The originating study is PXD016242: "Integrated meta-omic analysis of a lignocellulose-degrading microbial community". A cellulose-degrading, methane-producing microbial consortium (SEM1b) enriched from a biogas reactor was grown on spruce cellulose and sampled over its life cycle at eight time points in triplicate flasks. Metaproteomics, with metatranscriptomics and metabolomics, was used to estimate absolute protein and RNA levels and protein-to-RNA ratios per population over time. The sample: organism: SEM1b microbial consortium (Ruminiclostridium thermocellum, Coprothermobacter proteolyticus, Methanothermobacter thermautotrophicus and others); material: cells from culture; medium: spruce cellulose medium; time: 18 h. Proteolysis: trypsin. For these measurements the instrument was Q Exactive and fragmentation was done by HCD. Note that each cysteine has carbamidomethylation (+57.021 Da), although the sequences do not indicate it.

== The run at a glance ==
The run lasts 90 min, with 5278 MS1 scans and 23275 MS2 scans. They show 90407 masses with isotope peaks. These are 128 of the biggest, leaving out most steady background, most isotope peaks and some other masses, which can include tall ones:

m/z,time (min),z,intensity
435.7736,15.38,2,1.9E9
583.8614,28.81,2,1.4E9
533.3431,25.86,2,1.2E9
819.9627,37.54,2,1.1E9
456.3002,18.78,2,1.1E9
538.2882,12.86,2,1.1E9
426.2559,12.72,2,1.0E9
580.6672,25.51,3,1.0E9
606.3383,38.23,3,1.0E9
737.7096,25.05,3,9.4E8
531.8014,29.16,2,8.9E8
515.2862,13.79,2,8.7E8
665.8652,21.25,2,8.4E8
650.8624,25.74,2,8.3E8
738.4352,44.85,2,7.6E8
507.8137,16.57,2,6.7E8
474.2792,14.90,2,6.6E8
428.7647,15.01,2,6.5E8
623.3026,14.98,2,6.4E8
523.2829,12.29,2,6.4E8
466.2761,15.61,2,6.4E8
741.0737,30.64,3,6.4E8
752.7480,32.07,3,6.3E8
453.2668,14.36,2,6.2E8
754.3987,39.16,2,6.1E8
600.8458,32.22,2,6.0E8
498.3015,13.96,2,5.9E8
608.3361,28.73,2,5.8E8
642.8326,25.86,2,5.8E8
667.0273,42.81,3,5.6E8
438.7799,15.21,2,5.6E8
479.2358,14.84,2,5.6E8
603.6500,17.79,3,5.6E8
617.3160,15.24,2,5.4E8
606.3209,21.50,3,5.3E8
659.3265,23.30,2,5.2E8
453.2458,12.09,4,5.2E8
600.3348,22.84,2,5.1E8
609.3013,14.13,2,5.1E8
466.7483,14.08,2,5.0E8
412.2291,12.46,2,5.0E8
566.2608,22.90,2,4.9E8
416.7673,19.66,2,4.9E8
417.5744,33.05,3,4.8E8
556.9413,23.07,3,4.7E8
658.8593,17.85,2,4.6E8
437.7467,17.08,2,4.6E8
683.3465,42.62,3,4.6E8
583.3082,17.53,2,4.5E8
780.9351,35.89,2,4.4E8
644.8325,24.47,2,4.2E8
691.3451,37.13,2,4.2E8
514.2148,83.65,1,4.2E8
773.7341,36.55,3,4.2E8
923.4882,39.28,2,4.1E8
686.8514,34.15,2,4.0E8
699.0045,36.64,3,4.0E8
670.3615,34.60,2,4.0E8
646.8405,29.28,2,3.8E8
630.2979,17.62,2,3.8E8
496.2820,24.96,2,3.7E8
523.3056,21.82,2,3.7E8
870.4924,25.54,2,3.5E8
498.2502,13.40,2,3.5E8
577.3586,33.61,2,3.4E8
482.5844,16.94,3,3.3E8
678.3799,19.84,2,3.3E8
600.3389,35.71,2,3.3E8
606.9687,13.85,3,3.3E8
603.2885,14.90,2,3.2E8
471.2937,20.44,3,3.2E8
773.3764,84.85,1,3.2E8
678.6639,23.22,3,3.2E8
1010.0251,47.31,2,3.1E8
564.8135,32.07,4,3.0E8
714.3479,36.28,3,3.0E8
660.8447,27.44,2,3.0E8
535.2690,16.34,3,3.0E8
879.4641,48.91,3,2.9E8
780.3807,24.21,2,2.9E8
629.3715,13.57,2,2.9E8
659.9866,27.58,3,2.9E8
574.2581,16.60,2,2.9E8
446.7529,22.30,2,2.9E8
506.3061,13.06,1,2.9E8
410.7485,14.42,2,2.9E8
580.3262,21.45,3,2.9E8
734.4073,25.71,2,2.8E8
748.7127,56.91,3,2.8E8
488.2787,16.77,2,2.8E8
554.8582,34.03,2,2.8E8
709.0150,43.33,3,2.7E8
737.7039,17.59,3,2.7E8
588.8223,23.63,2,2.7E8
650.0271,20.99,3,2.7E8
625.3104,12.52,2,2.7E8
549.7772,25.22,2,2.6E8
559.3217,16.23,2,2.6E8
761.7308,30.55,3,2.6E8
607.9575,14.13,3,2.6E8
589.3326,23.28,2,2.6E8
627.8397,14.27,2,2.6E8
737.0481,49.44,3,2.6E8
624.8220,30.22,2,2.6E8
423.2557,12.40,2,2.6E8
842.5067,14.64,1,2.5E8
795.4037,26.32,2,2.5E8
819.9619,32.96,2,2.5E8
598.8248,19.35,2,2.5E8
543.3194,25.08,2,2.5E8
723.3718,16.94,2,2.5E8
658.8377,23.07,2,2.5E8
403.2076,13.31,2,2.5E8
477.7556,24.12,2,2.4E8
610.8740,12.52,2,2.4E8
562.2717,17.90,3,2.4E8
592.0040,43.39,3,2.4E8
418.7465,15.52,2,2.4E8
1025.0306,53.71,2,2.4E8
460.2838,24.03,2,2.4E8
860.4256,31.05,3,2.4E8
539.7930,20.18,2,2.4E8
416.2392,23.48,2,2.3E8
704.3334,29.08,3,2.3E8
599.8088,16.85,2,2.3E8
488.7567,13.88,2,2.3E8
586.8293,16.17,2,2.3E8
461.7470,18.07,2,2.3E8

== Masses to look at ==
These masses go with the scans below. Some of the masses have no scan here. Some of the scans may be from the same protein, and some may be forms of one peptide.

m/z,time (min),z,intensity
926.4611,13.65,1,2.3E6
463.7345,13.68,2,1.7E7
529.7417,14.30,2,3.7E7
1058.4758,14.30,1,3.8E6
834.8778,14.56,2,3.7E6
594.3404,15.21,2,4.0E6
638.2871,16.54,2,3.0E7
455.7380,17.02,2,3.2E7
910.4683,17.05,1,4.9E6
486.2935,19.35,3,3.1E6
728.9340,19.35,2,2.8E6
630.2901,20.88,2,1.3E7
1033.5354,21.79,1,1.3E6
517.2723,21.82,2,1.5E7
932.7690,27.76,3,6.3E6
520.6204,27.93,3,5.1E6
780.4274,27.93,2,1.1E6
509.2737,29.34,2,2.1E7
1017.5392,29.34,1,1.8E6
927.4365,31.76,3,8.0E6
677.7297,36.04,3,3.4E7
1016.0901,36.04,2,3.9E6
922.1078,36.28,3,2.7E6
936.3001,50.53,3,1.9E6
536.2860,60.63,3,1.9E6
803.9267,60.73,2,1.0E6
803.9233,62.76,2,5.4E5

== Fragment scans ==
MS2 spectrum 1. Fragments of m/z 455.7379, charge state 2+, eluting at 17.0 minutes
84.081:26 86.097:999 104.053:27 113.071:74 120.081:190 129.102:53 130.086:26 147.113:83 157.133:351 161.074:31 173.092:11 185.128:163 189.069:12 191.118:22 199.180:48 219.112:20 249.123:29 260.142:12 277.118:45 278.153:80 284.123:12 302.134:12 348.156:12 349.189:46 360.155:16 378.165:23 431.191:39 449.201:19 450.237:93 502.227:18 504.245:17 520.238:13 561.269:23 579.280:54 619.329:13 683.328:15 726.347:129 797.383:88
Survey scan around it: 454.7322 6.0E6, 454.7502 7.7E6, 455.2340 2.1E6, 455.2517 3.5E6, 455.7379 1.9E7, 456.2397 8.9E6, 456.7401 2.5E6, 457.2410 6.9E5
Candidate peptides:
1) LAFETAMK (prob. 0.99)
Peak assignments:
84.081 26 imm K-NH3
86.097 999 imm L/I
104.053 27 imm M
113.071 74 ?
120.081 190 imm F
129.102 53 y1-H2O
130.086 26 y1-NH3
147.113 83 y1
157.133 351 a2
161.074 31 ?
173.092 11 int. TA
185.128 163 b2
189.069 12 ?
191.118 22 int. AF-CO
199.180 48 ?
219.112 20 int. AF
249.123 29 int. FE-CO
260.142 12 y2-H2O
277.118 45 int. FE
278.153 80 y2
284.123 12 int. ETA-H2O
302.134 12 int. ETA
348.156 12 int. AFE
349.189 46 y3
360.155 16 int. FET-H2O
378.165 23 int. FET
431.191 39 ?
449.201 19 int. AFET
450.237 93 y4
502.227 18 ?
504.245 17 ?
520.238 13 ?
561.269 23 y5-H2O
579.280 54 y5
619.329 13 ?
683.328 15 ?
726.347 129 y6
797.383 88 y7

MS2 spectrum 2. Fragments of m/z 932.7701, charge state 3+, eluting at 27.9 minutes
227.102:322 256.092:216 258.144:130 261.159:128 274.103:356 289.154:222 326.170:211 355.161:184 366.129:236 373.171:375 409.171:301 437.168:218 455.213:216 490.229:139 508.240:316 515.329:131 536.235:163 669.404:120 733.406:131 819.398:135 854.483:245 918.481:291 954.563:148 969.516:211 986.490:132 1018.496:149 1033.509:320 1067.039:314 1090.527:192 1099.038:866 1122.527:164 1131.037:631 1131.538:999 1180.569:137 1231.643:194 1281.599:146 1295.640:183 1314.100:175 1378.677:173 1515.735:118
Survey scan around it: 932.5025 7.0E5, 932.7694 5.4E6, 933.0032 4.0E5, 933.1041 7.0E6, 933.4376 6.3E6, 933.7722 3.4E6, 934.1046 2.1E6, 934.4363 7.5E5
Candidate peptides:
1) VASDYPEVELNHM(+15.99)YVDNAAM(+15.99)QLVR (prob. 0.90)
Peak assignments:
227.102 322 ?
256.092 216 int. ASD-H2O
258.144 130 b3
261.159 128 ?
274.103 356 int. ASD
289.154 222 ?
326.170 211 int. PEV
355.161 184 b4-H2O
366.129 236 int. SDY
373.171 375 b4
409.171 301 ?
437.168 218 int. ASDY
455.213 216 int. PEVE
490.229 139 ?
508.240 316 a5
515.329 131 y4
536.235 163 b5
669.404 120 y6-CH4SO
733.406 131 y6
819.398 135 ?
854.483 245 y8-CH4SO
918.481 291 y8
954.563 148 ?
969.516 211 y9-CH4SO
986.490 132 ?
1018.496 149 ?
1033.509 320 y9
1067.039 314 ?
1090.527 192 ?
1099.038 866 y19-CH4SO++
1122.527 164 y19-NH3++
1131.037 631 y19++
1131.538 999 y19++ iso1
1180.569 137 ?
1231.643 194 y11-CH4SO
1281.599 146 ?
1295.640 183 y11
1314.100 175 ?
1378.677 173 y12-CH4SO
1515.735 118 y13-CH4SO

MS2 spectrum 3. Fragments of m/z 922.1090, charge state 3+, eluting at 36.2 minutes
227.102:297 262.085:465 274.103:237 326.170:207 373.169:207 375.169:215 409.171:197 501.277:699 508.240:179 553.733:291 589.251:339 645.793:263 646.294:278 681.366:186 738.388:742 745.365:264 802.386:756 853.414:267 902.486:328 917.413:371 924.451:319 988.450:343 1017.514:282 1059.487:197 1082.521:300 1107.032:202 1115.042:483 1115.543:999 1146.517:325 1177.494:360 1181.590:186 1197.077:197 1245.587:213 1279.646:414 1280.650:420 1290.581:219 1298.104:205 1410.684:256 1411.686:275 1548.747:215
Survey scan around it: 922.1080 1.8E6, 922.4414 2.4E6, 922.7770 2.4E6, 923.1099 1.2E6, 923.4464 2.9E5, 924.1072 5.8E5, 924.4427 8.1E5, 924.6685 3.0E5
Candidate peptides:
1) VASDYPEVELNHMYVDNAAMQLVR (prob. 0.90)
Peak assignments:
227.102 297 ?
262.085 465 ?
274.103 237 ?
326.170 207 ?
373.169 207 b4
375.169 215 ?
409.171 197 ?
501.277 699 ?
508.240 179 ?
553.733 291 ?
589.251 339 ?
645.793 263 ?
646.294 278 ?
681.366 186 ?
738.388 742 ?
745.365 264 ?
802.386 756 ?
853.414 267 ?
902.486 328 y8
917.413 371 ?
924.451 319 ?
988.450 343 ?
1017.514 282 y9
1059.487 197 ?
1082.521 300 ?
1107.032 202 ?
1115.042 483 y19++
1115.543 999 y19++ iso1
1146.517 325 ?
1177.494 360 ?
1181.590 186 ?
1197.077 197 ?
1245.587 213 ?
1279.646 414 y11
1280.650 420 y11 iso1
1290.581 219 ?
1298.104 205 ?
1410.684 256 y12
1411.686 275 y12 iso1
1548.747 215 ?

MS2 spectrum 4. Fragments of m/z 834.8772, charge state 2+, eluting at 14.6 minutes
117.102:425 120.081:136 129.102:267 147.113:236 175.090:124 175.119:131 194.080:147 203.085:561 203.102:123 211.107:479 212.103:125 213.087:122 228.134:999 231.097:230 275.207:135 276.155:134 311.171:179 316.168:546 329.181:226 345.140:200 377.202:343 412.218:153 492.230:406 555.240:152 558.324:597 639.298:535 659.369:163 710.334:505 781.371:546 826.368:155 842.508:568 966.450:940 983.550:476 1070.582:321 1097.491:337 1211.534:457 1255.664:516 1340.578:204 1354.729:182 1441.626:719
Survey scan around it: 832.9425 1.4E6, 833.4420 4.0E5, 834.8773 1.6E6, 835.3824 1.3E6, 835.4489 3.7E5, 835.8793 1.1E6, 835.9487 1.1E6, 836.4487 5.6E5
Candidate peptides:
1) VQTENMGQAAFDTEK (prob. 0.99)
Peak assignments:
117.102 425 ?
120.081 136 imm F
129.102 267 y1-H2O
147.113 236 y1
175.090 124 ?
175.119 131 ?
194.080 147 ?
203.085 561 ?
203.102 123 int. TE-CO
211.107 479 b2-NH3
212.103 125 ?
213.087 122 int. TE-H2O
228.134 999 b2
231.097 230 int. TE
275.207 135 ?
276.155 134 y2
311.171 179 b3-H2O
316.168 546 ?
329.181 226 b3
345.140 200 int. TEN
377.202 343 y3
412.218 153 ?
492.230 406 y4
555.240 152 b5-NH3
558.324 597 ?
639.298 535 y5
659.369 163 ?
710.334 505 y6
781.371 546 y7
826.368 155 precursor-NH3++
842.508 568 ?
966.450 940 y9
983.550 476 ?
1070.582 321 ?
1097.491 337 y10
1211.534 457 y11
1255.664 516 ?
1340.578 204 y12
1354.729 182 ?
1441.626 719 y13

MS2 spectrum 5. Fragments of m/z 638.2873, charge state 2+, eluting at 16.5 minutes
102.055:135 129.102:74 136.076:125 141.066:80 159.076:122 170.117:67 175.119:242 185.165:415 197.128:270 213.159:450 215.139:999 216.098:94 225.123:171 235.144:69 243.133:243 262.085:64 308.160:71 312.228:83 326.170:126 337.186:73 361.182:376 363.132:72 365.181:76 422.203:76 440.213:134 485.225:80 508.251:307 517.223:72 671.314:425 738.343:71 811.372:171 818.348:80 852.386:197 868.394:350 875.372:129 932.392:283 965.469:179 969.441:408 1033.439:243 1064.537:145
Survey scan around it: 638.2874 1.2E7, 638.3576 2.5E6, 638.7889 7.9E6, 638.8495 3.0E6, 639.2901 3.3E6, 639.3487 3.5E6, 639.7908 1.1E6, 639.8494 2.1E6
Candidate peptides:
1) ELTGGM(+15.99)YFGER (prob. 0.99)
Peak assignments:
102.055 135 a1
129.102 74 ?
136.076 125 imm Y
141.066 80 int. TG-H2O
159.076 122 int. TG
170.117 67 ?
175.119 242 y1
185.165 415 ?
197.128 270 ?
213.159 450 ?
215.139 999 a2
216.098 94 int. TGG
225.123 171 b2-H2O
235.144 69 ?
243.133 243 b2
262.085 64 int. GGM(+15.99)
308.160 71 ?
312.228 83 ?
326.170 126 b3-H2O
337.186 73 ?
361.182 376 y3
363.132 72 int. TGGM(+15.99)
365.181 76 ?
422.203 76 ?
440.213 134 b5-H2O
485.225 80 y9-CH4SO++
508.251 307 y4
517.223 72 y9++
671.314 425 y5
738.343 71 ?
811.372 171 y7-CH4SO
818.348 80 y6
852.386 197 ?
868.394 350 y8-CH4SO
875.372 129 y7
932.392 283 y8
965.469 179 ?
969.441 408 y9-CH4SO
1033.439 243 y9
1064.537 145 ?
Looks chimeric with: VLVINCGSSSLK (2+, m/z 638.85): 213.16 b2, 312.23 b3, 738.34 y7, 852.39 y8, 965.47 y9, 1064.54 y10

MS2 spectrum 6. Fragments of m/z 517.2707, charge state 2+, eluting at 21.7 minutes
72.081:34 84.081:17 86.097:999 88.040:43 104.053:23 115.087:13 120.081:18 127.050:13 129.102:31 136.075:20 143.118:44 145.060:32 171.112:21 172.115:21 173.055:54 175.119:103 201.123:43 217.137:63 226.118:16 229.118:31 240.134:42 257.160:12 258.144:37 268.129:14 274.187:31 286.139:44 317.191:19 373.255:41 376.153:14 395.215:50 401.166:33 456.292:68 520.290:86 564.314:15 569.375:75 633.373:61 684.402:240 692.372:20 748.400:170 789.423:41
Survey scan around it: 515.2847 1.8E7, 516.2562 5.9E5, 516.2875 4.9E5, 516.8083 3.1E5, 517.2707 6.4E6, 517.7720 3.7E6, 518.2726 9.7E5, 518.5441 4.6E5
Candidate peptides:
1) DGIDIM(+15.99)VVR (prob. 0.99)
Peak assignments:
72.081 34 imm V
84.081 17 ?
86.097 999 imm L/I
88.040 43 a1
104.053 23 imm M
115.087 13 ?
120.081 18 ?
127.050 13 ?
129.102 31 ?
136.075 20 ?
143.118 44 int. GI-CO
145.060 32 a2
171.112 21 int. GI
172.115 21 ?
173.055 54 b2
175.119 103 y1
201.123 43 int. ID-CO
217.137 63 ?
226.118 16 ?
229.118 31 int. ID
240.134 42 ?
257.160 12 y2-NH3
258.144 37 a3
268.129 14 b3-H2O
274.187 31 y2
286.139 44 b3
317.191 19 y5++
373.255 41 y3
376.153 14 int. DIM(+15.99)
395.215 50 ?
401.166 33 b4
456.292 68 y4-CH4SO
520.290 86 y4
564.314 15 ?
569.375 75 y5-CH4SO
633.373 61 y5
684.402 240 y6-CH4SO
692.372 20 ?
748.400 170 y6
789.423 41 ?

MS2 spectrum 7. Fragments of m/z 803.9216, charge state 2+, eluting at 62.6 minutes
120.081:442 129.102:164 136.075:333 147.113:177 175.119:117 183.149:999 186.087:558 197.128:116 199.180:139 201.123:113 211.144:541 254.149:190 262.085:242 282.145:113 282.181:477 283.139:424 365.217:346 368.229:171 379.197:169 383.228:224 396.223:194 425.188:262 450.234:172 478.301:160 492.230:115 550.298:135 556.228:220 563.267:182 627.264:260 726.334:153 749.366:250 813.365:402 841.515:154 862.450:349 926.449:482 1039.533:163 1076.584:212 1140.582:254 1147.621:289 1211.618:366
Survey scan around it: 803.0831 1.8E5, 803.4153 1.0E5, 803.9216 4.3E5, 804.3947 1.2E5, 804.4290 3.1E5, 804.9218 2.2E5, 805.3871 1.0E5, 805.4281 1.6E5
Candidate peptides:
1) ANPIATILSVAMMM(+15.99)K (prob. 0.50)
2) ANPIATILSVAMM(+15.99)MK (prob. 0.45)
Peak assignments, taking the likeliest candidate:
120.081 442 ?
129.102 164 y1-H2O
136.075 333 ?
147.113 177 y1
175.119 117 ?
183.149 999 int. PI-CO
186.087 558 b2
197.128 116 ?
199.180 139 ?
201.123 113 int. LS
211.144 541 int. PI
254.149 190 ?
262.085 242 ?
282.145 113 ?
282.181 477 int. PIA
283.139 424 b3
365.217 346 ?
368.229 171 a4
379.197 169 b4-NH3
383.228 224 int. PIAT
396.223 194 b4
425.188 262 y3
450.234 172 b5-NH3
478.301 160 ?
492.230 115 y4-CH4SO
550.298 135 b6-H2O
556.228 220 y4
563.267 182 y5-CH4SO
627.264 260 y5
726.334 153 y6
749.366 250 y7-CH4SO
813.365 402 y7
841.515 154 ?
862.450 349 y8-CH4SO
926.449 482 y8
1039.533 163 y9
1076.584 212 y10-CH4SO
1140.582 254 y10
1147.621 289 y11-CH4SO
1211.618 366 y11

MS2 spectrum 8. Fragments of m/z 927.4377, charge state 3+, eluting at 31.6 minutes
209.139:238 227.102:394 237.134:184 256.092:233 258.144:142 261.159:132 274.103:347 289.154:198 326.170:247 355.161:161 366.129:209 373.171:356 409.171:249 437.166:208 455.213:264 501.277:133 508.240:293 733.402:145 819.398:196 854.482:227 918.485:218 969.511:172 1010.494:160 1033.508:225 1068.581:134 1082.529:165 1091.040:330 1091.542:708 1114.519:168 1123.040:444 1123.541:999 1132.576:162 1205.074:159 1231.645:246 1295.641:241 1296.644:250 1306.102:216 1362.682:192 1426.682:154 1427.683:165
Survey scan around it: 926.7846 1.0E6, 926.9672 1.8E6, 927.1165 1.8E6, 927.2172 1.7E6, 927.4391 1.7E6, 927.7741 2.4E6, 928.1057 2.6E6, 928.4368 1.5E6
Against scan 2, the neutral mass is about 16.00 Da lighter. Shared peaks include scan 2's b3, b4, y6, y8, y9 and y11. Moved by the same mass, divided by the ion's charge: that scan's y19++ to 1123.04.
Candidate peptides:
1) VASDYPEVELNHMYVDNAAM(+15.99)QLVR (prob. 0.90)
Peak assignments:
209.139 238 ?
227.102 394 ?
237.134 184 ?
256.092 233 int. ASD-H2O
258.144 142 b3
261.159 132 ?
274.103 347 int. ASD
289.154 198 ?
326.170 247 int. PEV
355.161 161 b4-H2O
366.129 209 int. SDY
373.171 356 b4
409.171 249 ?
437.166 208 int. ASDY
455.213 264 int. PEVE
501.277 133 ?
508.240 293 ?
733.402 145 y6
819.398 196 ?
854.482 227 y8-CH4SO
918.485 218 y8
969.511 172 y9-CH4SO
1010.494 160 ?
1033.508 225 y9
1068.581 134 y10-CH4SO
1082.529 165 ?
1091.040 330 y19-CH4SO++
1091.542 708 y19-CH4SO++ iso1
1114.519 168 y19-NH3++
1123.040 444 y19++
1123.541 999 y19++ iso1
1132.576 162 y10
1205.074 159 ?
1231.645 246 y11-CH4SO
1295.641 241 y11
1296.644 250 y11 iso1
1306.102 216 ?
1362.682 192 y12-CH4SO
1426.682 154 y12
1427.683 165 y12 iso1

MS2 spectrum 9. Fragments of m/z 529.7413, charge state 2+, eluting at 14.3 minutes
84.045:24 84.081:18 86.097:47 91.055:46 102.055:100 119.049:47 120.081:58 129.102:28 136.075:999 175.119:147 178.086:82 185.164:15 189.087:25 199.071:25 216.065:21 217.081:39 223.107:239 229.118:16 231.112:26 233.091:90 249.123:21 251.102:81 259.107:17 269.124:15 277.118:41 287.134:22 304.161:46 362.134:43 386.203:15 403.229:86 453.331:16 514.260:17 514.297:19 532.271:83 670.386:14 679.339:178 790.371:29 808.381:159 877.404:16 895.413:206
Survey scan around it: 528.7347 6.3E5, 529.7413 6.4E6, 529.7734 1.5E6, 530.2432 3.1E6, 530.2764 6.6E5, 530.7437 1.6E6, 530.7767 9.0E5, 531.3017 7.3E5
Candidate peptides:
1) YSEFEVER (prob. 0.99)
Peak assignments:
84.045 24 imm E-H2O
84.081 18 ?
86.097 47 ?
91.055 46 ?
102.055 100 imm E
119.049 47 ?
120.081 58 imm F
129.102 28 ?
136.075 999 imm Y
175.119 147 y1
178.086 82 ?
185.164 15 ?
189.087 25 int. SE-CO
199.071 25 int. SE-H2O
216.065 21 ?
217.081 39 int. SE
223.107 239 a2
229.118 16 int. EV
231.112 26 ?
233.091 90 b2-H2O
249.123 21 int. EF-CO
251.102 81 b2
259.107 17 int. EF-H2O
269.124 15 ?
277.118 41 int. EF
287.134 22 y2-NH3
304.161 46 y2
362.134 43 b3-H2O
386.203 15 y3-NH3
403.229 86 y3
453.331 16 ?
514.260 17 y4-H2O
514.297 19 ?
532.271 83 y4
670.386 14 ?
679.339 178 y5
790.371 29 y6-H2O
808.381 159 y6
877.404 16 y7-H2O
895.413 206 y7

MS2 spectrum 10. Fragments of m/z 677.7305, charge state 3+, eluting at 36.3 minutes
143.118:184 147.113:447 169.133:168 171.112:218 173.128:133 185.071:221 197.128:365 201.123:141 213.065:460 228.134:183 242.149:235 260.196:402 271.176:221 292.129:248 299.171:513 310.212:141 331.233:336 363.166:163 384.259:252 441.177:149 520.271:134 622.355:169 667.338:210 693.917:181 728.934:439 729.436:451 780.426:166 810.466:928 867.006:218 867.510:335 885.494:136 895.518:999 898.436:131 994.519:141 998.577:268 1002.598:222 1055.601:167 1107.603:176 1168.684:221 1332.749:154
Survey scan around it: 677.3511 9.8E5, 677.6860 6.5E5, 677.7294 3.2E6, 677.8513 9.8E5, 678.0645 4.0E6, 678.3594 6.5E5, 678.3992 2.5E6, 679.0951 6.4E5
Candidate peptides:
1) GALGLYANLRPAVIYQALK (prob. 0.99)
Peak assignments:
143.118 184 int. LG-CO
147.113 447 y1
169.133 168 ?
171.112 218 int. LG
173.128 133 ?
185.071 221 ?
197.128 365 ?
201.123 141 ?
213.065 460 ?
228.134 183 int. NL
242.149 235 b3
260.196 402 y2
271.176 221 a4
292.129 248 int. YQ
299.171 513 b4
310.212 141 ?
331.233 336 y3
363.166 163 int. YQA
384.259 252 ?
441.177 149 ?
520.271 134 ?
622.355 169 y5
667.338 210 ?
693.917 181 ?
728.934 439 y13++
729.436 451 y13++ iso1
780.426 166 ?
810.466 928 y14++
867.006 218 y15++
867.510 335 y15++ iso1
885.494 136 ?
895.518 999 y16++
898.436 131 ?
994.519 141 ?
998.577 268 ?
1002.598 222 y9
1055.601 167 ?
1107.603 176 ?
1168.684 221 ?
1332.749 154 ?

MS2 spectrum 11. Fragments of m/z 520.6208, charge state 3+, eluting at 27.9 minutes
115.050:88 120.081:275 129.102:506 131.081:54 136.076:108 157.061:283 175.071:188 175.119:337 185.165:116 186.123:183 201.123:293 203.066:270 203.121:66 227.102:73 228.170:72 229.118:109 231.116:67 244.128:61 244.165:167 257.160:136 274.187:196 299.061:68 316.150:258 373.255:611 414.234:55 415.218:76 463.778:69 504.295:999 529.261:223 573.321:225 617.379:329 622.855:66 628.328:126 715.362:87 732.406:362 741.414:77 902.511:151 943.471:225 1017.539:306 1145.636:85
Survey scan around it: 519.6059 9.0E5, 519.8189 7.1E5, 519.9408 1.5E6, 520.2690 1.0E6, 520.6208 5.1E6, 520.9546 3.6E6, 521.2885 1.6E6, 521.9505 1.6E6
Against scan 6, the neutral mass is about 526.31 Da heavier. Recurring here: scan 6's y1, y2 and y3.
Candidate peptides:
1) SDIVKDGIDIMVVR (prob. 0.99)
Peak assignments:
115.050 88 ?
120.081 275 ?
129.102 506 ?
131.081 54 ?
136.076 108 ?
157.061 283 ?
175.071 188 a2
175.119 337 y1
185.165 116 ?
186.123 183 ?
201.123 293 int. DI-CO
203.066 270 b2
203.121 66 int. MV-CO
227.102 73 ?
228.170 72 int. VK
229.118 109 int. DI
231.116 67 int. MV
244.128 61 int. KD
244.165 167 ?
257.160 136 y2-NH3
274.187 196 y2
299.061 68 ?
316.150 258 b3
373.255 611 y3
414.234 55 int. KDGI
415.218 76 b4
463.778 69 ?
504.295 999 y4
529.261 223 ?
573.321 225 y10++
617.379 329 y5
622.855 66 y11++
628.328 126 ?
715.362 87 b7
732.406 362 y6
741.414 77 ?
902.511 151 y8
943.471 225 b9
1017.539 306 y9
1145.636 85 y10

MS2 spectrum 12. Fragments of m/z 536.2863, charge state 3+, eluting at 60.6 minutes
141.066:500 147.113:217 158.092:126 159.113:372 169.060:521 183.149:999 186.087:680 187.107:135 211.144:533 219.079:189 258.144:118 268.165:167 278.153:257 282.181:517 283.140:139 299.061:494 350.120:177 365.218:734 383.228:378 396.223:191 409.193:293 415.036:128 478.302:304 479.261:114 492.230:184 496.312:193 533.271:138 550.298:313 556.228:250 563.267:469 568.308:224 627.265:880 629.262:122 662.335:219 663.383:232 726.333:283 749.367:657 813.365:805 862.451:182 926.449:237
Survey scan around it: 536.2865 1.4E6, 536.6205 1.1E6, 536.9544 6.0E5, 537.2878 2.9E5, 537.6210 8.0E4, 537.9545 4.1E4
Candidate peptides:
1) ANPIATILSVAM(+15.99)MMK (prob. 0.90)
2) ANPIATILSVAMM(+15.99)MK (prob. 0.10)
Peak assignments, taking the likeliest candidate:
141.066 500 ?
147.113 217 y1
158.092 126 a2
159.113 372 int. SV-CO
169.060 521 b2-NH3
183.149 999 int. PI-CO
186.087 680 b2
187.107 135 int. SV
211.144 533 int. PI
219.079 189 int. AM(+15.99)
258.144 118 int. SVA
268.165 167 ?
278.153 257 y2
282.181 517 int. PIA
283.140 139 b3
299.061 494 ?
350.120 177 int. AM(+15.99)M
365.218 734 ?
383.228 378 int. PIAT
396.223 191 b4
409.193 293 y3
415.036 128 ?
478.302 304 ?
479.261 114 ?
492.230 184 y4-CH4SO
496.312 193 int. PIATI
533.271 138 ?
550.298 313 b6-H2O
556.228 250 y4
563.267 469 y5-CH4SO
568.308 224 b6
627.265 880 y5
629.262 122 ?
662.335 219 y6-CH4SO
663.383 232 b7-H2O
726.333 283 y6
749.367 657 y7-CH4SO
813.365 805 y7
862.451 182 y8-CH4SO
926.449 237 y8

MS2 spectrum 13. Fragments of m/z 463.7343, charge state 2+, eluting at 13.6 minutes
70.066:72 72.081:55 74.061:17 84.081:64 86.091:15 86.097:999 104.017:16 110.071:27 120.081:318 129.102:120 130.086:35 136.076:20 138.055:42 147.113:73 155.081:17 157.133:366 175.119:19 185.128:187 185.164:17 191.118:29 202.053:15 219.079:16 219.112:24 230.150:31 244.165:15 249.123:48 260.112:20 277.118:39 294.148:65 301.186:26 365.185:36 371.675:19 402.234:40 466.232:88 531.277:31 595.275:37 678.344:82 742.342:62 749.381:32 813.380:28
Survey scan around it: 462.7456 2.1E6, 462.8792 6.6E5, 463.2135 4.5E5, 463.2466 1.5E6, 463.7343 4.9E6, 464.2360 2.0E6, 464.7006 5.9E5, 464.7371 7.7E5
Against scan 1, this peptide measures about 15.99 Da heavier. Recurring here: scan 1's b2 and y1. Shifted by that mass: scan 1's y2 to 294.15, y3 to 365.19, y4 to 466.23, y5 to 595.28, y6 to 742.34.
Candidate peptides:
1) LAFETAM(+15.99)K (prob. 0.99)
Peak assignments:
70.066 72 ?
72.081 55 ?
74.061 17 imm T
84.081 64 imm K-NH3
86.091 15 ?
86.097 999 imm L/I
104.017 16 ?
110.071 27 ?
120.081 318 imm F
129.102 120 y1-H2O
130.086 35 y1-NH3
136.076 20 ?
138.055 42 ?
147.113 73 y1
155.081 17 ?
157.133 366 a2
175.119 19 ?
185.128 187 b2
185.164 17 ?
191.118 29 int. AF-CO
202.053 15 ?
219.079 16 int. AM(+15.99)
219.112 24 int. AF
230.150 31 y2-CH4SO
244.165 15 ?
249.123 48 ?
260.112 20 ?
277.118 39 y2-NH3
294.148 65 y2
301.186 26 y3-CH4SO
365.185 36 y3
371.675 19 y6++
402.234 40 y4-CH4SO
466.232 88 y4
531.277 31 y5-CH4SO
595.275 37 y5
678.344 82 y6-CH4SO
742.342 62 y6
749.381 32 y7-CH4SO
813.380 28 y7

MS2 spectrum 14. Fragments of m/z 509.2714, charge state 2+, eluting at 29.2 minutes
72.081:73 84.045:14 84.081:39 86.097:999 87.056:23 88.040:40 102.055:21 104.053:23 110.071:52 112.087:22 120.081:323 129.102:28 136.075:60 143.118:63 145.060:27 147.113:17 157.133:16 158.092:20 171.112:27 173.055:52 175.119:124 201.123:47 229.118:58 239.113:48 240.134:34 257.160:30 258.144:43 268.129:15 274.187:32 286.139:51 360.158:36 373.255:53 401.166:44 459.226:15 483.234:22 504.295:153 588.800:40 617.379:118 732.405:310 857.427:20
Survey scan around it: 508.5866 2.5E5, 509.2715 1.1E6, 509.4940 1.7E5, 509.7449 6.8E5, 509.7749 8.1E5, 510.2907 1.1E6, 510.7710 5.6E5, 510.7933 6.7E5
Compared with scan 6, this peptide measures about 16.00 Da lighter. The peaks in common include that scan's b2, b3, b4, y1, y2 and y3. Moved by the same mass: that scan's y4 to 504.30, y5 to 617.38, y6 to 732.41.
Candidate peptides:
1) DGIDIMVVR (prob. 0.99)
Peak assignments:
72.081 73 imm V
84.045 14 ?
84.081 39 ?
86.097 999 imm L/I
87.056 23 ?
88.040 40 a1
102.055 21 ?
104.053 23 imm M
110.071 52 ?
112.087 22 imm R-NH3
120.081 323 ?
129.102 28 ?
136.075 60 ?
143.118 63 int. GI-CO
145.060 27 a2
147.113 17 ?
157.133 16 ?
158.092 20 y1-NH3
171.112 27 int. GI
173.055 52 b2
175.119 124 y1
201.123 47 int. ID-CO
229.118 58 int. ID
239.113 48 ?
240.134 34 ?
257.160 30 y2-NH3
258.144 43 a3
268.129 15 b3-H2O
274.187 32 y2
286.139 51 b3
360.158 36 int. DIM
373.255 53 y3
401.166 44 b4
459.226 15 int. DIMV
483.234 22 ?
504.295 153 y4
588.800 40 ?
617.379 118 y5
732.405 310 y6
857.427 20 ?

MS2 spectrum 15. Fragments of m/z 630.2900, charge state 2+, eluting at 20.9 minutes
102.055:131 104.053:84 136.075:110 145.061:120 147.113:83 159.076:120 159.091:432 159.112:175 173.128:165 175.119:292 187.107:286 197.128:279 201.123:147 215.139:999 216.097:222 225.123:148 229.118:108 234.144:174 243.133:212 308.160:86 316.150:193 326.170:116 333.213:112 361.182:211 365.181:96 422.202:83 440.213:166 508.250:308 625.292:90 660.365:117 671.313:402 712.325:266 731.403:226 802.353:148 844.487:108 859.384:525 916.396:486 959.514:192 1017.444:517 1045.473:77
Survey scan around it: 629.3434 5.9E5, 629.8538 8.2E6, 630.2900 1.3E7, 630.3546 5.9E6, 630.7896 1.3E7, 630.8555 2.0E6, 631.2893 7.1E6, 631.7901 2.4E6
Against scan 5, the neutral mass is about 15.99 Da lighter. Recurring here: that scan's b2, y1, y3, y4 and y5. Moved by the same mass: that scan's y6 to 802.35, y8 to 916.40, y9 to 1017.44.
Candidate peptides:
1) ELTGGMYFGER (prob. 0.99)
Peak assignments:
102.055 131 a1
104.053 84 imm M
136.075 110 imm Y
145.061 120 ?
147.113 83 ?
159.076 120 int. TG
159.091 432 ?
159.112 175 ?
173.128 165 ?
175.119 292 y1
187.107 286 ?
197.128 279 ?
201.123 147 ?
215.139 999 a2
216.097 222 int. TGG
225.123 148 b2-H2O
229.118 108 ?
234.144 174 ?
243.133 212 b2
308.160 86 ?
316.150 193 ?
326.170 116 b3-H2O
333.213 112 ?
361.182 211 y3
365.181 96 ?
422.202 83 ?
440.213 166 b5-H2O
508.250 308 y4
625.292 90 ?
660.365 117 ?
671.313 402 y5
712.325 266 ?
731.403 226 ?
802.353 148 y6
844.487 108 ?
859.384 525 ?
916.396 486 y8
959.514 192 ?
1017.444 517 y9
1045.473 77 ?

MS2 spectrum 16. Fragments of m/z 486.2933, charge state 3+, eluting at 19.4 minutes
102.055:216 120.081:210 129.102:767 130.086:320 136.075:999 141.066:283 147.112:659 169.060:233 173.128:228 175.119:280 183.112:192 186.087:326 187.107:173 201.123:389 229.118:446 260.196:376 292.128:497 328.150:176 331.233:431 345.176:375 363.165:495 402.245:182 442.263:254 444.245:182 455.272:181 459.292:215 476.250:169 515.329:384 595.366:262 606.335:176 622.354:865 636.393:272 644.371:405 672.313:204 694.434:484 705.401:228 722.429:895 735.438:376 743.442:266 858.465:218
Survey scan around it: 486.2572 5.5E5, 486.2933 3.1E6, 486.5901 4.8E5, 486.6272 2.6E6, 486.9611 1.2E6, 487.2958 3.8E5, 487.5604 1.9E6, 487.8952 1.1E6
Relative to scan 10, the neutral mass is about 574.31 Da lighter. Recurring here: that scan's y1, y2, y3 and y5.
Candidate peptides:
1) ANLRPAVIYQALK (prob. 0.99)
Peak assignments:
102.055 216 ?
120.081 210 ?
129.102 767 y1-H2O
130.086 320 y1-NH3
136.075 999 imm Y
141.066 283 ?
147.112 659 y1
169.060 233 b2-NH3
173.128 228 ?
175.119 280 ?
183.112 192 ?
186.087 326 b2
187.107 173 ?
201.123 389 ?
229.118 446 ?
260.196 376 y2
292.128 497 int. YQ
328.150 176 ?
331.233 431 y3
345.176 375 ?
363.165 495 int. YQA
402.245 182 ?
442.263 254 y4-NH3
444.245 182 ?
455.272 181 b4
459.292 215 y4
476.250 169 int. IYQA
515.329 384 ?
595.366 262 ?
606.335 176 b6-NH3
622.354 865 y5
636.393 272 y11++
644.371 405 ?
672.313 204 ?
694.434 484 a7
705.401 228 b7-NH3
722.429 895 b7
735.438 376 y6
743.442 266 ?
858.465 218 ?

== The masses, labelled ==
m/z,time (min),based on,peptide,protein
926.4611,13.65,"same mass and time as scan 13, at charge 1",LAFETAM(+15.99)K,leuB
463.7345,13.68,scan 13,LAFETAM(+15.99)K,leuB
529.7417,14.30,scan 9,YSEFEVER,leuB
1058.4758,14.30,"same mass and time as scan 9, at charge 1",YSEFEVER,leuB
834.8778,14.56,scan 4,VQTENMGQAAFDTEK,leuB
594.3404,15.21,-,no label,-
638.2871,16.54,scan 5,ELTGGM(+15.99)YFGER,leuB
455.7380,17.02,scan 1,LAFETAMK,leuB
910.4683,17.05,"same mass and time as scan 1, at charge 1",LAFETAMK,leuB
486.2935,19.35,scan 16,ANLRPAVIYQALK,leuB
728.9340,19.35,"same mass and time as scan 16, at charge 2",ANLRPAVIYQALK,leuB
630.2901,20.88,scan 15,ELTGGMYFGER,leuB
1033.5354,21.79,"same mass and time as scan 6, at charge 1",DGIDIM(+15.99)VVR,leuB
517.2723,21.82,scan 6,DGIDIM(+15.99)VVR,leuB
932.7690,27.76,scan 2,VASDYPEVELNHM(+15.99)YVDNAAM(+15.99)QLVR,leuB
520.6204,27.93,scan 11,SDIVKDGIDIMVVR,leuB
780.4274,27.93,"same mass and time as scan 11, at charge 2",SDIVKDGIDIMVVR,leuB
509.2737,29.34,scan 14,DGIDIMVVR,leuB
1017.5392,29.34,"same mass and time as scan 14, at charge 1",DGIDIMVVR,leuB
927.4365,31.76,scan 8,VASDYPEVELNHMYVDNAAM(+15.99)QLVR,leuB
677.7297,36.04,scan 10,GALGLYANLRPAVIYQALK,leuB
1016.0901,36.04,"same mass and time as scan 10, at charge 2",GALGLYANLRPAVIYQALK,leuB
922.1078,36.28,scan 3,VASDYPEVELNHMYVDNAAMQLVR,leuB
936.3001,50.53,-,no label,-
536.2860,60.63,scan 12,ANPIATILSVAM(+15.99)MMK (site uncertain),leuB
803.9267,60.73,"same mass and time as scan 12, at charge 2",ANPIATILSVAM(+15.99)MMK (site uncertain),leuB
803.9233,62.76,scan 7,ANPIATILSVAMMM(+15.99)K (site uncertain),leuB

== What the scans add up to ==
- Scans 1, 2, 3, 4, 5, 6, 7, 8, 9, 10, 11, 12, 13, 14, 15 and 16: 10 peptides of 3-isopropylmalate dehydrogenase (leuB, A3DHI2, Acetivibrio thermocellus). These scans cover residues 98-116, 123-147, 150-172, 176-183, 210-233 and 294-308 of its 362 residues.